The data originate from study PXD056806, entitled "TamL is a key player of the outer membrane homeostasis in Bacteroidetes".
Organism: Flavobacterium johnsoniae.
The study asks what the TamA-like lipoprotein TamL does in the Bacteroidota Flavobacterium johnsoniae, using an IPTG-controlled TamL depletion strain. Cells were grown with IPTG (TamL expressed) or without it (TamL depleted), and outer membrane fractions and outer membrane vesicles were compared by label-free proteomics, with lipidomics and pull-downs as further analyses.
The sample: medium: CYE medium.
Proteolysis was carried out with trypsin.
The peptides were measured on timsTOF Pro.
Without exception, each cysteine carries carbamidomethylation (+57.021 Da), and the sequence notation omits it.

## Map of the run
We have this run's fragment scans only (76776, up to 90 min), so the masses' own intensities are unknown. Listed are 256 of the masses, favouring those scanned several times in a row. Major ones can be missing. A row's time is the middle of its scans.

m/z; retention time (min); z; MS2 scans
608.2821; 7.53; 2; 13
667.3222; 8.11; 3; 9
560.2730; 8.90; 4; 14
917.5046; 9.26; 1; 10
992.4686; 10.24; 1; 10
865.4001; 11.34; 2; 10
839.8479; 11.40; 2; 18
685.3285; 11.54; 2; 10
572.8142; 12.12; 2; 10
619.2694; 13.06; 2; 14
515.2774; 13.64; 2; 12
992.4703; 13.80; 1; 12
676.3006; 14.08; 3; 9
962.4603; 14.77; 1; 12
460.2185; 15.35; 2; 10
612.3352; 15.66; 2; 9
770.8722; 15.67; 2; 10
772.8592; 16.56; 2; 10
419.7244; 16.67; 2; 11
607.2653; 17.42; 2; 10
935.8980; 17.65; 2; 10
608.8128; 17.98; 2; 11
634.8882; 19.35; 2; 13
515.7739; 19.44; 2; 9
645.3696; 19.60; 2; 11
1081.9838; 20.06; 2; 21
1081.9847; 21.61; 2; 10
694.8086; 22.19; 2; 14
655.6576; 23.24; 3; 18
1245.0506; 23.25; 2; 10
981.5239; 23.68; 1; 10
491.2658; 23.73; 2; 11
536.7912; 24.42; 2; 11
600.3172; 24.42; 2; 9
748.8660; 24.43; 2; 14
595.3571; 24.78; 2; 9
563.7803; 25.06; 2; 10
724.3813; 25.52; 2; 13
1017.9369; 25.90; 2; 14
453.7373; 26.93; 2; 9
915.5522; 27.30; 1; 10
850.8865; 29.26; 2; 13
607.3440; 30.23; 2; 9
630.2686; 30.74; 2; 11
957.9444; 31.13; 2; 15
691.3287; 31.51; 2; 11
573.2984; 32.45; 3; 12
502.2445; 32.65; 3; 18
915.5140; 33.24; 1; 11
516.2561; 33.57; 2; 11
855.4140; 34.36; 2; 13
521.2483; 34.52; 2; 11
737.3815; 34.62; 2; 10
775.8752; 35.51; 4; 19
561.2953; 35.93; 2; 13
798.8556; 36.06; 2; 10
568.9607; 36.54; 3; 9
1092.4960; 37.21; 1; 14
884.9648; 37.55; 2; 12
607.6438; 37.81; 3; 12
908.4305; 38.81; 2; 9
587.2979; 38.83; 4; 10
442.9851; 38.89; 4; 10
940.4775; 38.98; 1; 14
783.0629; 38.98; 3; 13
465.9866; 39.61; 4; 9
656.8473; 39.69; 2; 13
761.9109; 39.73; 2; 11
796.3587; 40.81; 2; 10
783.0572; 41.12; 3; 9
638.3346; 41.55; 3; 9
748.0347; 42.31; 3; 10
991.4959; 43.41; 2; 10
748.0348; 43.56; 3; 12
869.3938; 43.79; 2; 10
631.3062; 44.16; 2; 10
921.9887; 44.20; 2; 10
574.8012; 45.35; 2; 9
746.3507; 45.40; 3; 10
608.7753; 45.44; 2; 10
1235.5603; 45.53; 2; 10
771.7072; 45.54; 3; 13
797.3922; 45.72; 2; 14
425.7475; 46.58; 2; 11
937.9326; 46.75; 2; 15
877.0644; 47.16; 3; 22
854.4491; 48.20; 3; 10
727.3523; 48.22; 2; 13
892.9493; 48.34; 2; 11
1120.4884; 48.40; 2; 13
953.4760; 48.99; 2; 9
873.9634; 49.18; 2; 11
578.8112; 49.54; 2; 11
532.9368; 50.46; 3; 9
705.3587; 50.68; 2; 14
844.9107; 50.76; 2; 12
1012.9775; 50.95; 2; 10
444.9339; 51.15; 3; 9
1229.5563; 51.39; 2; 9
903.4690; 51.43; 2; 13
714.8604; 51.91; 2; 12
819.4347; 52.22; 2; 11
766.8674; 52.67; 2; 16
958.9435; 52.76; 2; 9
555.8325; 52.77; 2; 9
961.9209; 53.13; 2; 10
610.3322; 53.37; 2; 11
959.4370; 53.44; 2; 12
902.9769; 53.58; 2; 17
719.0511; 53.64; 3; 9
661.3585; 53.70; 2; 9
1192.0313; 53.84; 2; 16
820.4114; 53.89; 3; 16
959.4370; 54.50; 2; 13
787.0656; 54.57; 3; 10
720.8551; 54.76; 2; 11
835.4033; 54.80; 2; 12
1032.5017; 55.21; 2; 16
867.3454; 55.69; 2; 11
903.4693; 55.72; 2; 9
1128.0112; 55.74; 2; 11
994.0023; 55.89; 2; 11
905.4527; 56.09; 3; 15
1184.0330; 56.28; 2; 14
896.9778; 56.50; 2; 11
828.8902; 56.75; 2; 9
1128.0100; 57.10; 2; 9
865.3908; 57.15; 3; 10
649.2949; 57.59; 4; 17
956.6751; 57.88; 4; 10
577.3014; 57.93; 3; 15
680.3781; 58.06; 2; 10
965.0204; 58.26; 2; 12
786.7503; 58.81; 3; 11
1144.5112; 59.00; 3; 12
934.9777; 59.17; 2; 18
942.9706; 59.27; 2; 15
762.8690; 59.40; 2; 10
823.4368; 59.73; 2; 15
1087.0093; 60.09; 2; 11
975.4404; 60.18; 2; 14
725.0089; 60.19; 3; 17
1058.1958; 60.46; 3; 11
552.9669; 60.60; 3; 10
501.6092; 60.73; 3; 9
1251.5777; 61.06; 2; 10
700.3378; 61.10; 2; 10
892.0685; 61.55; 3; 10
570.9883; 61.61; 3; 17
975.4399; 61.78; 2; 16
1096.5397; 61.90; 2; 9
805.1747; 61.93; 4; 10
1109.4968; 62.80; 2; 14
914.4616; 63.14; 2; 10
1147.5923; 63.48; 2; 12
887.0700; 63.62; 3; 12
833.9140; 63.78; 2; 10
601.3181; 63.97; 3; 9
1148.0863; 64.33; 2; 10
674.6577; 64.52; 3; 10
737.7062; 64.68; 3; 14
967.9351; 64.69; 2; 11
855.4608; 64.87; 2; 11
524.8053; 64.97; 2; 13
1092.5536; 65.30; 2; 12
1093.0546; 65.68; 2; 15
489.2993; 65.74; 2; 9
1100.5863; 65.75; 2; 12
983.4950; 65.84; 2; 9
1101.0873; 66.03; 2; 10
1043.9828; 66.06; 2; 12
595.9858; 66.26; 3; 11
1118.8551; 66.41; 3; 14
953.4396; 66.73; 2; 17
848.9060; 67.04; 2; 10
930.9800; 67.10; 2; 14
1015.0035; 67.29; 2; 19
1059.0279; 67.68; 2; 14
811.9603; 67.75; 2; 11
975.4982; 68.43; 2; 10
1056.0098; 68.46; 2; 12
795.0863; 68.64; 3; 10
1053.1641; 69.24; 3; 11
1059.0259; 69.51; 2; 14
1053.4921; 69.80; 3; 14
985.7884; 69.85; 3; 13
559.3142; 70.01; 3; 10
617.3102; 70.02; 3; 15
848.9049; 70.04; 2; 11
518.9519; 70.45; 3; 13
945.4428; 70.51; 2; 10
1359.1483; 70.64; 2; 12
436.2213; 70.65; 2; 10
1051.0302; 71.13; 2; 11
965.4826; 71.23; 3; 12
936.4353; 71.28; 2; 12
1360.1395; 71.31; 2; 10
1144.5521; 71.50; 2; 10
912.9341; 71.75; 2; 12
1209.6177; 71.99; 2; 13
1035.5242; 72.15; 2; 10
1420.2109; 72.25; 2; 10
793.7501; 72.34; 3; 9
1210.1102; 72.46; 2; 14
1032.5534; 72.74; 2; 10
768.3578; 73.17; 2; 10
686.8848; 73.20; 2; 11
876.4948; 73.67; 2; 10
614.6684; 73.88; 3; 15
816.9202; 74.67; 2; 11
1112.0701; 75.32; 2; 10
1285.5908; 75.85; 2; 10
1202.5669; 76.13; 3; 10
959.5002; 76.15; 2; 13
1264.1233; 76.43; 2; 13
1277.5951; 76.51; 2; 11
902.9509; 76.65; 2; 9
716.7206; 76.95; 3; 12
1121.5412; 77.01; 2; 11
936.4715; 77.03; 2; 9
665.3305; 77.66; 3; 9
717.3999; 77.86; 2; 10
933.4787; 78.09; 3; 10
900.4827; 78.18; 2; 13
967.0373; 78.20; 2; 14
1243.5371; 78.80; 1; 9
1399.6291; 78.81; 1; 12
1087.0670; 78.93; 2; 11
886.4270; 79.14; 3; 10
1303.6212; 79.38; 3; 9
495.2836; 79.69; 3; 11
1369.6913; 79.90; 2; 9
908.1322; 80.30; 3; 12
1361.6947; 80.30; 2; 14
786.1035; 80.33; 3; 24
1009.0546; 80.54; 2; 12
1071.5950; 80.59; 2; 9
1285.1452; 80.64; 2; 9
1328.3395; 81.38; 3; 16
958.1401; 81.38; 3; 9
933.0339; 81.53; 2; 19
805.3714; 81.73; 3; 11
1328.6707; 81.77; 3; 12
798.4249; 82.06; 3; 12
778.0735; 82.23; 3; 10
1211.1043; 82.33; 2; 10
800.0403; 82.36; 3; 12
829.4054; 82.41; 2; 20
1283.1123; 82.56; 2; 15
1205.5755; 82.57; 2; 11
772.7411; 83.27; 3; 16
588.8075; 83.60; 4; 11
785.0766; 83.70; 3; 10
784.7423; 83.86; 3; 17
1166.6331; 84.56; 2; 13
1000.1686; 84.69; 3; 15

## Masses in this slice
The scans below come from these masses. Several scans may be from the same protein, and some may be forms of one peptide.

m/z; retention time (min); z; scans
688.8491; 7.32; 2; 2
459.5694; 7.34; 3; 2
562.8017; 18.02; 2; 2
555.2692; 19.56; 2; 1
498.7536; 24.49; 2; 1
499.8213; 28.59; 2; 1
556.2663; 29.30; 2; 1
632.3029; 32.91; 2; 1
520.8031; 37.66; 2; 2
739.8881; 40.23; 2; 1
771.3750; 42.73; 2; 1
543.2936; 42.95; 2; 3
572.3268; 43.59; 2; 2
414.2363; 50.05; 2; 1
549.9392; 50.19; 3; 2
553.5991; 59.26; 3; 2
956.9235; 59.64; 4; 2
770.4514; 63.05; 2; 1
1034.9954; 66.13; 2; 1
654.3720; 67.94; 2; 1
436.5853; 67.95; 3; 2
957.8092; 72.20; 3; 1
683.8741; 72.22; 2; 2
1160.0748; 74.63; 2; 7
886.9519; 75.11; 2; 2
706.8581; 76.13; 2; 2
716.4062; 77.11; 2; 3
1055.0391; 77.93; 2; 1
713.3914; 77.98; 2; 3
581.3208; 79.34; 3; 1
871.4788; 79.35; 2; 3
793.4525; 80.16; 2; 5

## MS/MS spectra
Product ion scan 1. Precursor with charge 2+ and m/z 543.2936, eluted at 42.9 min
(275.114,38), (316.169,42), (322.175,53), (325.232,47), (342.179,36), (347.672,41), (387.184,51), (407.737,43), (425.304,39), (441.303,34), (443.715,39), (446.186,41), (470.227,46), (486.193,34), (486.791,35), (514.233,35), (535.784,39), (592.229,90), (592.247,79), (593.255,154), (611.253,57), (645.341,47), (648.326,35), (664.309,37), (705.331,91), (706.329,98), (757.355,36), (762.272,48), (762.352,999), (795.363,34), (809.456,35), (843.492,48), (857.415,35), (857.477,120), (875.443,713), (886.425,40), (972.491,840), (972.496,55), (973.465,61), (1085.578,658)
Peaks accounted for:
mz,ion
592.247,y4
705.331,y5
762.352,y6
875.443,y7
972.491,y8
1085.578,p
Ranked matches:
  LPIGIEQCR [firm]
Protein: Uncharacterized protein (SAMN05444388_101917, A0A1M5HM32)

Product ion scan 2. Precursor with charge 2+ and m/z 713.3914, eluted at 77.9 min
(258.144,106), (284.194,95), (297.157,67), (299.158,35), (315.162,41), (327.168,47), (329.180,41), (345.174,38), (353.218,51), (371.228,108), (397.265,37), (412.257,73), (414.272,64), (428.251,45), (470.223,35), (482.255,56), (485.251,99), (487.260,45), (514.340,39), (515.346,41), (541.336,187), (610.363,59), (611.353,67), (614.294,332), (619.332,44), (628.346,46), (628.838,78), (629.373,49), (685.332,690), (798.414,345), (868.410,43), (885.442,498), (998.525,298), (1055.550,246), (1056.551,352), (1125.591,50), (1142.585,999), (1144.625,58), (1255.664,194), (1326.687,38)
Peaks accounted for:
mz,ion
485.251,y3
614.294,y4
685.332,y5
798.414,y6
885.442,y7
998.525,y8
1055.550,y9
1142.585,y10
1255.664,y11
628.346,y11^2
1326.687,y12
284.194,b3
371.228,b4
428.251,b5
541.336,b6
868.410,y7-NH3
619.332,y11-H2O^2
353.218,b4-H2O
610.363,b7-H2O
258.144,internal-LSG
329.180,internal-ALSG
345.174,internal-SGLS
Ranked matches:
  VALSGLSIAEYFR [firm]
Protein: ATP synthase subunit beta (atpD, A5FLS1)

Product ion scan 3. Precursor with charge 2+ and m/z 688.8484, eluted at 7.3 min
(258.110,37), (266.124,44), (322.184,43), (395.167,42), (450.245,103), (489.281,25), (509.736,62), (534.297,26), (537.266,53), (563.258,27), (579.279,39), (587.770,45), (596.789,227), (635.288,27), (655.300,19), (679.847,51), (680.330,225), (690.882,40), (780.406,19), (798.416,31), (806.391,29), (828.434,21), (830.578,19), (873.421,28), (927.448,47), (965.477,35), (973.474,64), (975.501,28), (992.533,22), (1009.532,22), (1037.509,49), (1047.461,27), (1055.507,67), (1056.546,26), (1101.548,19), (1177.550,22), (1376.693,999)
Peaks accounted for:
mz,ion
798.416,y7
927.448,y8
1055.507,y9
596.789,y10^2
322.184,b3
450.245,b4
579.279,b5
973.474,b9
1101.548,b10
780.406,y7-H2O
1037.509,y9-H2O
679.847,p-H2O^2
680.330,p-NH3^2
1376.693,p
395.167,internal-HQE
Ranked matches:
  AIHQESIGHQEK [firm]
Protein: chorismate mutase (Fjoh_0514, A5FML3)

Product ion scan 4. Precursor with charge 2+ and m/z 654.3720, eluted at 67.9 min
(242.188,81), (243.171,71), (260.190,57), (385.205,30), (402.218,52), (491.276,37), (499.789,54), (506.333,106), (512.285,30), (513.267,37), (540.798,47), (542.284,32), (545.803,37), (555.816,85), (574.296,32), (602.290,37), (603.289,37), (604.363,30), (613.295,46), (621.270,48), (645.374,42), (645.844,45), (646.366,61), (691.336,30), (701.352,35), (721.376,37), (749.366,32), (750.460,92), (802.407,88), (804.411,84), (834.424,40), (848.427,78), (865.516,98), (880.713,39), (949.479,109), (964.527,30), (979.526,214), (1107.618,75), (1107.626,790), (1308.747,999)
Peaks accounted for:
mz,ion
506.333,y4
750.460,y6
979.526,y8
1107.626,y9
802.407,b7
949.479,b8
242.188,y2-H2O
243.171,y2-NH3
545.803,y9-NH3^2
645.374,p-H2O^2
Ranked matches:
  SIKDNMLFVLK [firm]
Protein: Cell division ATP-binding protein FtsE (Fjoh_2245, A5FHQ2)

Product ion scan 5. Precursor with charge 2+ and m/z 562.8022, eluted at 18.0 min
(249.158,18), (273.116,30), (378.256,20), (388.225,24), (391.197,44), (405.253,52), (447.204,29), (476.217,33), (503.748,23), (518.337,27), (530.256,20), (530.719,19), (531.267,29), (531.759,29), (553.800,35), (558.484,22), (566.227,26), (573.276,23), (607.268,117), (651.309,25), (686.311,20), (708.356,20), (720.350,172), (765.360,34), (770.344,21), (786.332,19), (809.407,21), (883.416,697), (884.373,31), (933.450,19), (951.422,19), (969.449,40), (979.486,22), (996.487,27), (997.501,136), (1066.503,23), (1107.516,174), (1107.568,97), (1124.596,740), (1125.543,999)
Peaks accounted for:
mz,ion
391.197,y3
607.268,y5
720.350,y6
883.416,y7
996.487,y8
405.253,b3
518.337,b4
273.116,y2-NH3
979.486,y8-NH3
388.225,b3-NH3
933.450,b8-NH3
553.800,p-H2O^2
1124.596,p
Ranked matches:
  KIYLSETDR [firm]
Protein: Large ribosomal subunit assembly factor BipA (bipA, A0A1M5JGF5)

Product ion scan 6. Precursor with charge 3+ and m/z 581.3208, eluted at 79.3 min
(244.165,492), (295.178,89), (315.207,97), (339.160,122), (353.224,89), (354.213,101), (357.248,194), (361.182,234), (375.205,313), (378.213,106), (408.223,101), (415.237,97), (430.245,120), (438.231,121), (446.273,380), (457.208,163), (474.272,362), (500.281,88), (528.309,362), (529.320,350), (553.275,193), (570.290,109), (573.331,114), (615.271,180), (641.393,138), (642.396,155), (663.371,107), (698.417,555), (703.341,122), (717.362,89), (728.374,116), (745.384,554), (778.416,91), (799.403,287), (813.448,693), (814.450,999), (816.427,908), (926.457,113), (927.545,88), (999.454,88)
Peaks accounted for:
mz,ion
244.165,y2
357.248,y3
528.309,y5
641.393,y6
698.417,y7
813.448,y8
375.205,b3
474.272,b4
573.331,b5
745.384,b7
816.427,b8
728.374,b7-NH3
799.403,b8-NH3
446.273,a4
Ranked matches:
  LFNVVGDAIDGLGNLPK [firm]
Protein: ATP synthase subunit beta (atpD, A5FLS1)

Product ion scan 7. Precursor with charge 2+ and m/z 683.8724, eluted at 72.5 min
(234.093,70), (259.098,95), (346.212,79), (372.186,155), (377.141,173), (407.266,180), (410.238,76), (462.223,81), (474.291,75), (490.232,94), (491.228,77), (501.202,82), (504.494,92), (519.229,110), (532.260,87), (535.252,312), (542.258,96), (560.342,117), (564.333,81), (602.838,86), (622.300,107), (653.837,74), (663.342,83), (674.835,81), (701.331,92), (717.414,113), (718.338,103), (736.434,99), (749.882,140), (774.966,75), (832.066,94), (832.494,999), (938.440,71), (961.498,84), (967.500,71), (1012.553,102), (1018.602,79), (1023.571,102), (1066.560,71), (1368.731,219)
Peaks accounted for:
mz,ion
407.266,y3
832.494,y7
535.252,b5
701.331,b7-H2O
372.186,internal-SGNL
Ranked matches:
  YSGNLPSIQIFK [tentative]
Protein: Transcriptional regulator, AraC family (Fjoh_3739, A5FDG2), if the peptide is right

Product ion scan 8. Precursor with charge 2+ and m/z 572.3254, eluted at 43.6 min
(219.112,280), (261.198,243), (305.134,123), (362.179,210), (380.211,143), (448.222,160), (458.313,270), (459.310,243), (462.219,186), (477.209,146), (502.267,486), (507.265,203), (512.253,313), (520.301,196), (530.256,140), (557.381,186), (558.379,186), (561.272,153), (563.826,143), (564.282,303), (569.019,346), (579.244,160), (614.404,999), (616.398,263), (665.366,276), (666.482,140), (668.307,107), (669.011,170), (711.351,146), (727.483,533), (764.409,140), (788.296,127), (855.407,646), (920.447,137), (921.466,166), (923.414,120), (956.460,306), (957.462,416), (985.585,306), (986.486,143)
Peaks accounted for:
mz,ion
458.313,y4
557.381,y5
614.404,y6
727.483,y7
985.585,y10
530.256,b6
512.253,b6-H2O
502.267,a6
563.826,p-NH3^2
Ranked matches:
  TGGSNIGVAIVR [good]
Protein: Predicted Fe2+/Mn2+ transporter, VIT1/CCC1 family (SAMN05444388_12513, A0A1M5W8G7)

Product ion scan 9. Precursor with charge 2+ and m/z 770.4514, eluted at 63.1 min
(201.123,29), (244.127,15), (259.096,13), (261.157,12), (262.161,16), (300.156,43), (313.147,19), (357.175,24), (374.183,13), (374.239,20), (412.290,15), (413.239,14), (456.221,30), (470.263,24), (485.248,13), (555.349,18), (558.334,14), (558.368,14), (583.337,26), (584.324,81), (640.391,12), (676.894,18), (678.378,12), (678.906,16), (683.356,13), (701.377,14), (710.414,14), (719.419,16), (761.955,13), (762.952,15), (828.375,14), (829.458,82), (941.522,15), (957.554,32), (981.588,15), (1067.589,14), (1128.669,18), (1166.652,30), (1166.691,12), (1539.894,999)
Peaks accounted for:
mz,ion
261.157,y2
374.239,y3
829.458,y7
957.554,y8
678.378,y12^2
300.156,b3
413.239,b4
470.263,b5
583.337,b6
1067.589,b10
1166.652,b11
244.127,y2-NH3
555.349,y5-NH3
1539.894,p
Ranked matches:
  AIDLGLKPCVVINK [firm]
Protein: Large ribosomal subunit assembly factor BipA (bipA, A0A1M5JGF5)

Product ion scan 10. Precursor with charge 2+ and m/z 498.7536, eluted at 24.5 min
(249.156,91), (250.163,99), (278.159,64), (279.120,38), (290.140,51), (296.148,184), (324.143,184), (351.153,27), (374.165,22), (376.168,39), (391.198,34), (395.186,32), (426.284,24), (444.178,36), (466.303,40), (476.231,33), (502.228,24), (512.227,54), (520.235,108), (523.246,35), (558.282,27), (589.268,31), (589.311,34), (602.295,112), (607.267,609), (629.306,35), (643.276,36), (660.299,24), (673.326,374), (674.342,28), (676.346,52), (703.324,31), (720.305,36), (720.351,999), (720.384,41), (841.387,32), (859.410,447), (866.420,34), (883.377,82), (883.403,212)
Peaks accounted for:
mz,ion
520.235,y4
607.267,y5
720.351,y6
374.165,y3-NH3
502.228,y4-H2O
703.324,y6-NH3
249.156,a2
Ranked matches:
  IYLSETDR [firm]
Protein: Large ribosomal subunit assembly factor BipA (bipA, A0A1M5JGF5)

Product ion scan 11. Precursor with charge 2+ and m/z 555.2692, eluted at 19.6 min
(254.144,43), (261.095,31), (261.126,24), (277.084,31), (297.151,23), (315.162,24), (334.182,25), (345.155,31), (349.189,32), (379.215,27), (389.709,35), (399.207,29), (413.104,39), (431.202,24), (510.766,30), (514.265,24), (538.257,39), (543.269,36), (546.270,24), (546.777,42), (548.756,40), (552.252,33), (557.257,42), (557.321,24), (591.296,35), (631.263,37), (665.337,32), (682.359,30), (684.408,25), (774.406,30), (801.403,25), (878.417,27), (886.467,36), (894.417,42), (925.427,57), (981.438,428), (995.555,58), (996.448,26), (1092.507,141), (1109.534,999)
Peaks accounted for:
mz,ion
981.438,y9
315.162,b3
297.151,b3-H2O
546.270,p-H2O^2
1109.534,p
Ranked matches:
  KGEMLSMEGK [tentative]
Protein: Large ribosomal subunit assembly factor BipA (bipA, A0A1M5JGF5), if the peptide is right

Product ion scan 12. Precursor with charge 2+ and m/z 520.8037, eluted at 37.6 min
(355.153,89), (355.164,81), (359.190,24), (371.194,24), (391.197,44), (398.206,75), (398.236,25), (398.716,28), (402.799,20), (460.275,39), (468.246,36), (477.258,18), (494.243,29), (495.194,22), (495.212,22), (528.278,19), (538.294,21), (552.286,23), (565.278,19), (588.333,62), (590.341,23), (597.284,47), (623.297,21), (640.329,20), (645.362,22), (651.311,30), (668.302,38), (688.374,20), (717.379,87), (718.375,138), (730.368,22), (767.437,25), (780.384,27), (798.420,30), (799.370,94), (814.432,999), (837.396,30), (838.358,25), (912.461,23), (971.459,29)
Peaks accounted for:
mz,ion
460.275,y4
588.333,y5
717.379,y6
359.190,y6^2
814.432,y7
398.716,y7-H2O^2
371.194,internal-EQI
468.246,internal-IPEQ
597.284,internal-PEQIE
Ranked matches:
  LIPEQIEAK [good]
Protein: Acyl-CoA synthetase (AMP-forming)/AMP-acid ligase II-like protein (Fjoh_4782, A5FAI7)

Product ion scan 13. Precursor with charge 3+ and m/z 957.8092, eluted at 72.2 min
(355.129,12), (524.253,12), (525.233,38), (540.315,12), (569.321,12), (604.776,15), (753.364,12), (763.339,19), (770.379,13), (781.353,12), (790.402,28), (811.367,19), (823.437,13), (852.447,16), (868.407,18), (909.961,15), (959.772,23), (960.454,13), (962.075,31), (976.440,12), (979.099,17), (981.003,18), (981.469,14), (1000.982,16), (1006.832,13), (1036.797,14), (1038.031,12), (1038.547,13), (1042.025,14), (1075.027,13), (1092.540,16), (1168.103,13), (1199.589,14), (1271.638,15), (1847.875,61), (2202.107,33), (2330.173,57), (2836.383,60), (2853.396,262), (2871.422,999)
Peaks accounted for:
mz,ion
790.402,y7
811.367,y14^2
1847.875,y16
981.003,y17^2
2202.107,y19
2330.173,y20
823.437,b14^2
604.776,y11-H2O^2
1092.540,y19-H2O^2
355.129,b3-NH3
524.253,b5-H2O
525.233,b5-NH3
781.353,b7-NH3
2871.422,p
Ranked matches:
  QDQGLQQIIILHEEGDTYANDITTR [good]
Protein: Protein BatD (Fjoh_0718, A5FM10)

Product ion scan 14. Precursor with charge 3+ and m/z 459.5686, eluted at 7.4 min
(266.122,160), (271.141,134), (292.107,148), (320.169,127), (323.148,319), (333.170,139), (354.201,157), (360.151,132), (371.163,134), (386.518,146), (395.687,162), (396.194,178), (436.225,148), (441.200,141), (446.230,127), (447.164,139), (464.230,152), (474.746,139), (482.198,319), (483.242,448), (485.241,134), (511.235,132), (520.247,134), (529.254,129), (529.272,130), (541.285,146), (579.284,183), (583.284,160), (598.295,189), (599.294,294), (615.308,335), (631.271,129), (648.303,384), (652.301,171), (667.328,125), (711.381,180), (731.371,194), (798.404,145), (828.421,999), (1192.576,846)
Peaks accounted for:
mz,ion
271.141,y4^2
598.295,y5
711.381,y6
798.404,y7
464.230,y8^2
1192.576,y10
579.284,b5
648.303,b6-H2O
323.148,internal-GHQ
482.198,internal-HQES
Ranked matches:
  AIHQESIGHQEK [firm]
Protein: chorismate mutase (Fjoh_0514, A5FML3)

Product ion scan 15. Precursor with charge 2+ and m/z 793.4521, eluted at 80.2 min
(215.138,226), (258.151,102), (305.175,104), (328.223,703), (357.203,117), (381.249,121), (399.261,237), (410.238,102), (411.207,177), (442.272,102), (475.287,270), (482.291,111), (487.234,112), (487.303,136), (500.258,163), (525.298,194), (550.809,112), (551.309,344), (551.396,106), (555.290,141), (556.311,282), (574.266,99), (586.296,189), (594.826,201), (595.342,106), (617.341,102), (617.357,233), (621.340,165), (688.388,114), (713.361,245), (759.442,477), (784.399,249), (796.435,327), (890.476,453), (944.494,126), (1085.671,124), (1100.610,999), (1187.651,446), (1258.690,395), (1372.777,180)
Peaks accounted for:
mz,ion
475.287,y5
617.357,y7
688.388,y8
759.442,y9
890.476,y10
1100.610,y12
550.809,y12^2
1187.651,y13
1258.690,y14
215.138,b2
328.223,b3
399.261,b4
621.340,y14-NH3^2
381.249,b4-H2O
Ranked matches:
  TLLASPIMAAAAAVTGK [firm]
Protein: 3-isopropylmalate dehydratase large subunit (leuC, A5FKC6)

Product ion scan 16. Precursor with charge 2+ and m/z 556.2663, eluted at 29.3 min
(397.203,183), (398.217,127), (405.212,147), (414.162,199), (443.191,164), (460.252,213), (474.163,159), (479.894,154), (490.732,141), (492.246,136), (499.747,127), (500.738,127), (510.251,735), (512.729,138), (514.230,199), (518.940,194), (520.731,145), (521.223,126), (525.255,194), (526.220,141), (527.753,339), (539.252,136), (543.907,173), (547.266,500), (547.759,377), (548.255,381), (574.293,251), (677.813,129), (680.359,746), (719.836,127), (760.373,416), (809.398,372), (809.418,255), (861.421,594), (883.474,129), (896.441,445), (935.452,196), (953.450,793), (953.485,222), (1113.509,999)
Peaks accounted for:
mz,ion
510.251,y4
680.359,y6
809.398,y7
896.441,y8
953.450,y9
527.753,y10^2
405.212,y3-H2O
492.246,y4-H2O
935.452,y9-H2O
414.162,b5-H2O
547.266,p-H2O^2
Ranked matches:
  GTGSEGLSFEK [firm]
Protein: Iron complex transport system substrate-binding protein (SAMN05444388_10364, A0A1M5KHX9)

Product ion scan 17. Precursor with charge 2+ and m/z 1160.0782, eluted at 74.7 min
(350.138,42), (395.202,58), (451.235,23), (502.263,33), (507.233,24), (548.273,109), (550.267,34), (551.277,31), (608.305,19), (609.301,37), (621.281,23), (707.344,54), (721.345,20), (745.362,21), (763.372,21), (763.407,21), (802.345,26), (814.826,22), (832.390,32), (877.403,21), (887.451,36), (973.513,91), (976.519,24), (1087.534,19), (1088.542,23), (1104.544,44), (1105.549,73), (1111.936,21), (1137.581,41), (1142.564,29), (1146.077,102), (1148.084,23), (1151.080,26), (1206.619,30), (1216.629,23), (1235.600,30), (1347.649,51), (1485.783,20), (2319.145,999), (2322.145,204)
Peaks accounted for:
mz,ion
395.202,y3
609.301,y5
973.513,y9
1104.544,y10
350.138,b3
548.273,b5
763.372,b8
877.403,b9
1087.534,b11
608.305,y11-NH3^2
976.519,y19-H2O^2
745.362,b8-H2O
1151.080,p-H2O^2
2319.145,p
1088.542,b11+i
Ranked matches:
  GYEVVGTGNPIQMPIGPDVYGR [good]
Protein: ATP synthase subunit beta (atpD, A5FLS1)

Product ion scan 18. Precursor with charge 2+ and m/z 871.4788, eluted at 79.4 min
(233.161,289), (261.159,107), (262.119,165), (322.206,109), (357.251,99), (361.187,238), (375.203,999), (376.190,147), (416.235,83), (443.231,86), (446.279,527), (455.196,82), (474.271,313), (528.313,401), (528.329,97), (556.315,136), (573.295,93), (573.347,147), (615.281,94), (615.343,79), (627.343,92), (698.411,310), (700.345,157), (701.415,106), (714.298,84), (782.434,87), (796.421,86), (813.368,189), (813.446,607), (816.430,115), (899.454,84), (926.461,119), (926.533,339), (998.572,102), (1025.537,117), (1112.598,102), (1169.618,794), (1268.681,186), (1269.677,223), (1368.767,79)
Same neutral mass as scan 6, at another charge and at about the same time. The peaks in common include that scan's b3, b4, b8, y3, y5, y7 and y8.
Peaks accounted for:
mz,ion
357.251,y3
528.313,y5
698.411,y7
813.446,y8
926.533,y9
1112.598,y11
1169.618,y12
1268.681,y13
261.159,b2
375.203,b3
474.271,b4
573.347,b5
816.430,b8
796.421,y8-NH3
556.315,b5-NH3
233.161,a2
446.279,a4
262.119,internal-FN
361.187,internal-FNV
1269.677,y13+i
Ranked matches:
  LFNVVGDAIDGLGNLPK [firm]
Protein: ATP synthase subunit beta (atpD, A5FLS1)

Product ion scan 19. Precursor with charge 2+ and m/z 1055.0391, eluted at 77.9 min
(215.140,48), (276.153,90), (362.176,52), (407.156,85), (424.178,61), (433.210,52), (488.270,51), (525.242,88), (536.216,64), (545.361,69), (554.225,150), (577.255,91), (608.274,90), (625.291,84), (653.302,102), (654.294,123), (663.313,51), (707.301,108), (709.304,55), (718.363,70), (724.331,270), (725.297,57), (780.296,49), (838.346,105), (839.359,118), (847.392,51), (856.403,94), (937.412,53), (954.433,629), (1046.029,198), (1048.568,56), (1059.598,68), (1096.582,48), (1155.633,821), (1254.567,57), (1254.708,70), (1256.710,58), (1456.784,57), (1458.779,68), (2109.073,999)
Peaks accounted for:
mz,ion
276.153,y2
718.363,y6
1155.633,y10
1254.708,y11
1456.784,y13
407.156,b3
554.225,b4
653.302,b5
724.331,b6
954.433,b8
536.216,b4-H2O
707.301,b6-NH3
838.346,b7-NH3
937.412,b8-NH3
1046.029,p-H2O^2
2109.073,p
433.210,internal-DFVA
Ranked matches:
  QYDFVAMVPLQVQNSIEK [good]
Protein: Acyl-CoA synthetase (AMP-forming)/AMP-acid ligase II-like protein (Fjoh_4782, A5FAI7)

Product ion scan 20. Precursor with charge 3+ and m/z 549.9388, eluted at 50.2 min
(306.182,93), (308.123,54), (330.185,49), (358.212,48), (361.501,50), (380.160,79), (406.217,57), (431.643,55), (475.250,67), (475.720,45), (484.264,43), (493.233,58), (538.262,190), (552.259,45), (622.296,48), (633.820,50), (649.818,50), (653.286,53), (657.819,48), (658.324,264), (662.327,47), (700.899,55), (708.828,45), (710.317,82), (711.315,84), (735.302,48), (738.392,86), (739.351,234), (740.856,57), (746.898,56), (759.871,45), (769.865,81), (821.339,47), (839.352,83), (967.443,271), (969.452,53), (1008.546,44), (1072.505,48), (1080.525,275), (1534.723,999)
Peaks accounted for:
mz,ion
538.262,y4
653.286,y5
710.317,y6
839.352,y7
967.443,y8
1080.525,y9
657.819,y11^2
739.351,y12^2
493.233,y12^3
1534.723,y13
821.339,y7-H2O
475.720,y8-NH3^2
306.182,a3
308.123,internal-GYS
Ranked matches:
  IGYSFIKEGDAYER [firm]
Protein: Acyl-CoA synthetase (AMP-forming)/AMP-acid ligase II-like protein (Fjoh_4782, A5FAI7)

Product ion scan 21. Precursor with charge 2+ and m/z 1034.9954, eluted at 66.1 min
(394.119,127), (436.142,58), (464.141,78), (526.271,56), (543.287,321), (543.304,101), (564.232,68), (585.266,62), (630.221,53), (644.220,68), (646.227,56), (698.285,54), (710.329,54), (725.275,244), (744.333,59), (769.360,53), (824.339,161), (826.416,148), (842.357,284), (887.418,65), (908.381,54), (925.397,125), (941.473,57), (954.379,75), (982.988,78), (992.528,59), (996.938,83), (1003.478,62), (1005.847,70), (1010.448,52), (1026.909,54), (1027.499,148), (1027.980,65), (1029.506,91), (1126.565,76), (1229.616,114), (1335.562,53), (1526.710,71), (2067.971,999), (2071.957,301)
Peaks accounted for:
mz,ion
543.287,y5
826.416,y7
1027.499,y9
1126.565,y10
394.119,b3
644.220,b5
842.357,b7
1526.710,b13
526.271,y5-NH3
887.418,y16-NH3^2
725.275,b6-H2O
824.339,b7-H2O
925.397,b8-H2O
Ranked matches:
  YDDYSVVTVSNPWPNANK [good]
Protein: Iron complex transport system substrate-binding protein (SAMN05444388_10364, A0A1M5KHX9)

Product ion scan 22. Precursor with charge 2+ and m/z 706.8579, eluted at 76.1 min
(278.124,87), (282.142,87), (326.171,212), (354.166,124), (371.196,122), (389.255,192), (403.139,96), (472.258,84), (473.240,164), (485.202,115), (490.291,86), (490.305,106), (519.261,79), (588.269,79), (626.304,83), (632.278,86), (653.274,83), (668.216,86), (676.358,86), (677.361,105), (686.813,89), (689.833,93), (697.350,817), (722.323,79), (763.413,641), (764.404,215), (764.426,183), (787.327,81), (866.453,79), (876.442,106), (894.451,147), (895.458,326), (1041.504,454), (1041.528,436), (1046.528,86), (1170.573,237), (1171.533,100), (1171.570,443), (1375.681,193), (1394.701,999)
Peaks accounted for: no assignments
Ranked matches: no peptide assigned

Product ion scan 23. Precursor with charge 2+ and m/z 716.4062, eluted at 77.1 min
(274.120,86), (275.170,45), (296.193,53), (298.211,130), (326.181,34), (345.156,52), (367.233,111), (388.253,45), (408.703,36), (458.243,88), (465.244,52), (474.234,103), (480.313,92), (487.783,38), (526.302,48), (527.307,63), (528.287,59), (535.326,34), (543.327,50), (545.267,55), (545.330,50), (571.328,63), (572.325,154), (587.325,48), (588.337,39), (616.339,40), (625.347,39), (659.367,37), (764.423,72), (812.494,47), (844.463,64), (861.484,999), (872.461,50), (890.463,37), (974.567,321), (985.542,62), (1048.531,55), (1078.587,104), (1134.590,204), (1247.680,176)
Peaks accounted for:
mz,ion
275.170,y3
388.253,y4
535.326,y5
764.423,y7
861.484,y8
974.567,y9
487.783,y9^2
1134.590,y10
1247.680,y11
298.211,b3
458.243,b4
571.328,b5
844.463,y8-NH3
543.327,a5
274.120,internal-LC
474.234,internal-PTQF
Ranked matches:
  ALLCLPTQFIAGK [firm]
Protein: Acyl-CoA synthetase (AMP-forming)/AMP-acid ligase II-like protein (Fjoh_4782, A5FAI7)

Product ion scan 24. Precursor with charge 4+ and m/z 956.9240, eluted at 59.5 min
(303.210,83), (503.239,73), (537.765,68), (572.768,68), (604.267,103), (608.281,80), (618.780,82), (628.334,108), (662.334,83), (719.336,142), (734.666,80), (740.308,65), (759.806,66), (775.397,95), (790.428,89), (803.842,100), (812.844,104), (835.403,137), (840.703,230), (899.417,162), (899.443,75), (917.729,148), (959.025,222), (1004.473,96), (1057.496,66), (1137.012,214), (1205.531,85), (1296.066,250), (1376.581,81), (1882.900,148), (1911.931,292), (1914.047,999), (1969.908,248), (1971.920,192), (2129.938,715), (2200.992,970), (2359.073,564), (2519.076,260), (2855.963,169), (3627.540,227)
Peaks accounted for: no assignments
Ranked matches: no confident match
Some peaks fit a peptide that may have been co-isolated: VVGKDEFNNACACSAACSSGAMVFGDVNDKESEVAK [z=4] - b6 628.334, y6 662.334, b7 775.397, y7 790.428, y19 1969.908, y20 2129.938, y21 2200.992, y24 2519.076

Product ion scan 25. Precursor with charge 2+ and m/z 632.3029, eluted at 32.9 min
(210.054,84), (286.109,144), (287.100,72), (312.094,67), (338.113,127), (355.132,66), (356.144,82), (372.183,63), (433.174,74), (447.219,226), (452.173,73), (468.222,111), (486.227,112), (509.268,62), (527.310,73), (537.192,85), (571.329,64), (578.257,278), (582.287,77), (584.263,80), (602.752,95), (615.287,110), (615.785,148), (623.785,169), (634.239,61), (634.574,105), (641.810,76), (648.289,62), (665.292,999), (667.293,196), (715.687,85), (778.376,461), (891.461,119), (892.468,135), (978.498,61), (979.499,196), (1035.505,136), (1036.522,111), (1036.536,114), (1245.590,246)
Peaks accounted for:
mz,ion
447.219,y4
578.257,y5
665.292,y6
778.376,y7
891.461,y8
978.498,y9
1035.505,y10
286.109,b3
486.227,b5
355.132,b4-H2O
468.222,b5-H2O
582.287,b6-NH3
623.785,p-NH3^2
892.468,y8+i
Ranked matches:
  NNGSLISMENGK [firm]
Protein: Large ribosomal subunit assembly factor BipA (bipA, A0A1M5JGF5)

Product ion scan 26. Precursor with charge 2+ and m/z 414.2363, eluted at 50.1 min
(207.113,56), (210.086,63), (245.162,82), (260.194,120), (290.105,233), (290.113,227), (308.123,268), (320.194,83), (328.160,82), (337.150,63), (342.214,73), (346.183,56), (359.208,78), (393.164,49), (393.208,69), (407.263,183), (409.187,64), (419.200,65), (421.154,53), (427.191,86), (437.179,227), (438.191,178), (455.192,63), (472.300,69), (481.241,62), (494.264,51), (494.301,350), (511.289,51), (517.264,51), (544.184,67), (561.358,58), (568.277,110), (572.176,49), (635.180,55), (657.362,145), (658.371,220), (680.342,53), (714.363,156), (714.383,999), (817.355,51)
Peaks accounted for:
mz,ion
260.194,y2
407.263,y3
494.301,y4
657.362,y5
714.383,y6
568.277,b5
290.113,internal-GYS-H2O
308.123,internal-GYS
455.192,internal-GYSF
Ranked matches:
  IGYSFIK [firm]
Protein: Acyl-CoA synthetase (AMP-forming)/AMP-acid ligase II-like protein (Fjoh_4782, A5FAI7)

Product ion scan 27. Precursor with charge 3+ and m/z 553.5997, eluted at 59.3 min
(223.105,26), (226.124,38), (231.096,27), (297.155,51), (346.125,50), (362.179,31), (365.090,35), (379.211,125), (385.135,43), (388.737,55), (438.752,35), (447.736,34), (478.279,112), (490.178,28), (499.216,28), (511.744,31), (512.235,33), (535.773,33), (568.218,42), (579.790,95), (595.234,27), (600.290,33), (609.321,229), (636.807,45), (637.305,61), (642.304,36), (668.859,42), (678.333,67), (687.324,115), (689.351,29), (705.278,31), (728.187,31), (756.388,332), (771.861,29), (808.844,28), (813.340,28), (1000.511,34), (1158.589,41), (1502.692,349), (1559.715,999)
Peaks accounted for:
mz,ion
379.211,y3
478.279,y4
609.321,y5
756.388,y6
535.773,y9^2
636.807,y11^2
687.324,y12^2
1502.692,y13
1559.715,y14
362.179,y3-NH3
678.333,y12-H2O^2
771.861,y14-NH3^2
231.096,internal-ET
346.125,internal-ETD
637.305,y11^2+i
Ranked matches:
  VGETDSADKFMVFGR [firm]
Protein: Large ribosomal subunit assembly factor BipA (bipA, A0A1M5JGF5)

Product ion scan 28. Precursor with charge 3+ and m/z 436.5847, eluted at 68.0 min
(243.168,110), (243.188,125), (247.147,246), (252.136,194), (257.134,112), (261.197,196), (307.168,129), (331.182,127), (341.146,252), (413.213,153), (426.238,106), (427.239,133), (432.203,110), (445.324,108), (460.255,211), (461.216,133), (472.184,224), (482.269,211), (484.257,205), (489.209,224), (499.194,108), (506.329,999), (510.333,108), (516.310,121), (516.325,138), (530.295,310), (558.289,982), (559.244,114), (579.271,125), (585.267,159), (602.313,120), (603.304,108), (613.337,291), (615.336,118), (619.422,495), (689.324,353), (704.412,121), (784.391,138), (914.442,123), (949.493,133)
Peaks accounted for:
mz,ion
506.329,y4
619.422,y5
558.289,b5
689.324,b6
949.493,b8
243.168,y2-NH3
426.238,b4-H2O
784.391,b7-H2O
530.295,a5
Ranked matches:
  SIKDNMLFVLK [good]
Protein: Cell division ATP-binding protein FtsE (Fjoh_2245, A5FHQ2)

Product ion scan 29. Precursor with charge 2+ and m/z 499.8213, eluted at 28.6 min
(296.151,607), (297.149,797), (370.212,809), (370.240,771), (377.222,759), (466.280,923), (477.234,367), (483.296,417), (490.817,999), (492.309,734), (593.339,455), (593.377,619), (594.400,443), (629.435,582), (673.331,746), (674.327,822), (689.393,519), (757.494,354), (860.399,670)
Peaks accounted for:
mz,ion
629.435,y5
757.494,y6
370.212,b3
483.296,b4
593.339,b5-H2O
490.817,p-H2O^2
Ranked matches:
  QIQLQLKK [good]
Protein: Protein BatD (Fjoh_0718, A5FM10)

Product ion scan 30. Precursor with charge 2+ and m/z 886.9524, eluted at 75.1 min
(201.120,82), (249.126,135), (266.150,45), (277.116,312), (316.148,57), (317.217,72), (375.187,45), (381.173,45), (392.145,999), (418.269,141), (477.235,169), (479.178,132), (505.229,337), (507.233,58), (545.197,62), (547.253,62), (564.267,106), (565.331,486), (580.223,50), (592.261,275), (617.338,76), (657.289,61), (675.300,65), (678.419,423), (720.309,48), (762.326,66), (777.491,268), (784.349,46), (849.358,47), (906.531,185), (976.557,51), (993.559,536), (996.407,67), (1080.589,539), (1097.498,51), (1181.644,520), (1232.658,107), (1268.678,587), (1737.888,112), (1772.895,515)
Peaks accounted for:
mz,ion
317.217,y3
418.269,y4
565.331,y5
678.419,y6
777.491,y7
906.531,y8
993.559,y9
1080.589,y10
1181.644,y11
1268.678,y12
277.116,b2
392.145,b3
505.229,b4
592.261,b5
996.407,b9
675.300,b6-H2O
762.326,b7-H2O
849.358,b8-H2O
249.126,a2
477.235,a4
564.267,a5
1772.895,p
316.148,internal-DLS
Ranked matches:
  FEDLSTSSEVLFTGIK [firm]
Protein: ATP synthase subunit beta (atpD, A5FLS1)

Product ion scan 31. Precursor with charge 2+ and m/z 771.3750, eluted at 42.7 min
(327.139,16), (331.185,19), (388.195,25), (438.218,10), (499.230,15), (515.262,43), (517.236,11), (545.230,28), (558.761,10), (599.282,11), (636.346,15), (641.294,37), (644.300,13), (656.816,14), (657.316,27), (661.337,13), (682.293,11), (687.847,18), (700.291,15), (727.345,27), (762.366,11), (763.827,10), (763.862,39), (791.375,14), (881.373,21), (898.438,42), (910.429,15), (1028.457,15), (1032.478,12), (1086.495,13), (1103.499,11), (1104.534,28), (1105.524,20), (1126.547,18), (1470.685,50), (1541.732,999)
Peaks accounted for:
mz,ion
641.294,y5
898.438,y7
1126.547,y9
656.816,y10^2
1470.685,y12
515.262,b5
644.300,b6
1103.499,b10
727.345,y12-NH3^2
1086.495,b10-NH3
762.366,p-H2O^2
1541.732,p
Ranked matches:
  ATGWVEKEAMEYK [good]
Protein: Cell division ATP-binding protein FtsE (Fjoh_2245, A5FHQ2)

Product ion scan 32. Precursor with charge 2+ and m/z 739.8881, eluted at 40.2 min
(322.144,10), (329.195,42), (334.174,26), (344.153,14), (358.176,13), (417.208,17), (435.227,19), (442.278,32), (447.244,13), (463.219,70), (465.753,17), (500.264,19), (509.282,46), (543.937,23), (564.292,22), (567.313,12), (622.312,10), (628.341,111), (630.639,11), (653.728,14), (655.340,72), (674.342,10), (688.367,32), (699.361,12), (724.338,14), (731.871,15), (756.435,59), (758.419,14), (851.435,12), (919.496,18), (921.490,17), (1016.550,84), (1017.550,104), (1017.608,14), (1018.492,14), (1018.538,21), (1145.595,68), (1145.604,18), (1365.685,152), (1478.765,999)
Peaks accounted for:
mz,ion
329.195,y3
442.278,y4
628.341,y6
756.435,y7
919.496,y8
1016.550,y9
1145.595,y10
1365.685,y12
334.174,b3
463.219,b4
851.435,b7
500.264,y9-NH3^2
564.292,y10-H2O^2
674.342,y12-H2O^2
417.208,b7-H2O^2
435.227,a4
1478.765,p
688.367,internal-PYKGEI
1017.550,y9+i
Ranked matches:
  IGYEPYKGEIPGR [firm]
Protein: Large ribosomal subunit assembly factor BipA (bipA, A0A1M5JGF5)

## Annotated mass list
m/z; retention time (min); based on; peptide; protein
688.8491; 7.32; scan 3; AIHQESIGHQEK; chorismate mutase (A5FML3)
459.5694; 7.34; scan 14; AIHQESIGHQEK; chorismate mutase (A5FML3)
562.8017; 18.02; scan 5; KIYLSETDR; bipA
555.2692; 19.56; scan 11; KGEMLSMEGK (uncertain); bipA, if the peptide is right
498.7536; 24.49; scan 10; IYLSETDR; bipA
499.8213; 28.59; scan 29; QIQLQLKK; Protein BatD (A5FM10)
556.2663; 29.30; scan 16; GTGSEGLSFEK; Iron complex transport system substrate-binding protein (A0A1M5KHX9)
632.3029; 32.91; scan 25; NNGSLISMENGK; bipA
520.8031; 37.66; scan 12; LIPEQIEAK; Acyl-CoA synthetase (AMP-forming)/AMP-acid ligase II-like protein (A5FAI7)
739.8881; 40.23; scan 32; IGYEPYKGEIPGR; bipA
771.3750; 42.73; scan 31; ATGWVEKEAMEYK; Cell division ATP-binding protein FtsE (A5FHQ2)
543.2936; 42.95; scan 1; LPIGIEQCR; Uncharacterized protein (A0A1M5HM32)
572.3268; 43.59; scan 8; TGGSNIGVAIVR; Predicted Fe2+/Mn2+ transporter, VIT1/CCC1 family (A0A1M5W8G7)
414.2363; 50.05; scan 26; IGYSFIK; Acyl-CoA synthetase (AMP-forming)/AMP-acid ligase II-like protein (A5FAI7)
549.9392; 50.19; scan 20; IGYSFIKEGDAYER; Acyl-CoA synthetase (AMP-forming)/AMP-acid ligase II-like protein (A5FAI7)
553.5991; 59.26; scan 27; VGETDSADKFMVFGR; bipA
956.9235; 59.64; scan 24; unknown; -
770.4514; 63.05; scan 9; AIDLGLKPCVVINK; bipA
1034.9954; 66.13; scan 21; YDDYSVVTVSNPWPNANK; Iron complex transport system substrate-binding protein (A0A1M5KHX9)
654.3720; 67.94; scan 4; SIKDNMLFVLK; Cell division ATP-binding protein FtsE (A5FHQ2)
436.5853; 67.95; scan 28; SIKDNMLFVLK; Cell division ATP-binding protein FtsE (A5FHQ2)
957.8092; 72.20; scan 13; QDQGLQQIIILHEEGDTYANDITTR; Protein BatD (A5FM10)
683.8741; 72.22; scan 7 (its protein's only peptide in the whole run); YSGNLPSIQIFK (uncertain); Transcriptional regulator, AraC family (A5FDG2), if the peptide is right (rests on one peptide)
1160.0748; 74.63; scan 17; GYEVVGTGNPIQMPIGPDVYGR; atpD
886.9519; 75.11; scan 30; FEDLSTSSEVLFTGIK; atpD
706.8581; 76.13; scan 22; unknown; -
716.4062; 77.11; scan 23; ALLCLPTQFIAGK; Acyl-CoA synthetase (AMP-forming)/AMP-acid ligase II-like protein (A5FAI7)
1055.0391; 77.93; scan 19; QYDFVAMVPLQVQNSIEK; Acyl-CoA synthetase (AMP-forming)/AMP-acid ligase II-like protein (A5FAI7)
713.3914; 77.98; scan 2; VALSGLSIAEYFR; atpD
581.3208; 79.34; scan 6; LFNVVGDAIDGLGNLPK; atpD
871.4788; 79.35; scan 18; LFNVVGDAIDGLGNLPK; atpD
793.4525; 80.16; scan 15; TLLASPIMAAAAAVTGK; leuC

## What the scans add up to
- Scans 2, 6, 17, 18 and 30: 4 peptides of ATP synthase subunit beta (atpD, A5FLS1). These scans cover residues 71-109, 124-139 and 254-266 of its 503 residues.
- Scans 4, 28 and 31: 2 peptides of Cell division ATP-binding protein FtsE (Fjoh_2245, A5FHQ2). These scans cover residues 120-143 of its 249 residues.
- Scans 5, 9, 10, 25, 27 and 32: 6 peptides of Large ribosomal subunit assembly factor BipA (bipA, A0A1M5JGF5). These scans cover residues 115-128, 345-359, 467-491 and 585-593 of its 598 residues. Scan 11 may belong here too.
- Scans 12, 19, 20, 23 and 26: 5 peptides of Acyl-CoA synthetase (AMP-forming)/AMP-acid ligase II-like protein (Fjoh_4782, A5FAI7). These scans cover residues 28-41, 97-109, 138-155 and 267-275 of its 348 residues.
- Scans 13 and 29: 2 peptides of Protein BatD (Fjoh_0718, A5FM10). These scans cover residues 320-327 and 507-531 of its 543 residues.
- Scans 16 and 21: 2 peptides of Iron complex transport system substrate-binding protein (SAMN05444388_10364, A0A1M5KHX9). These scans cover residues 49-66 and 278-288 of its 380 residues.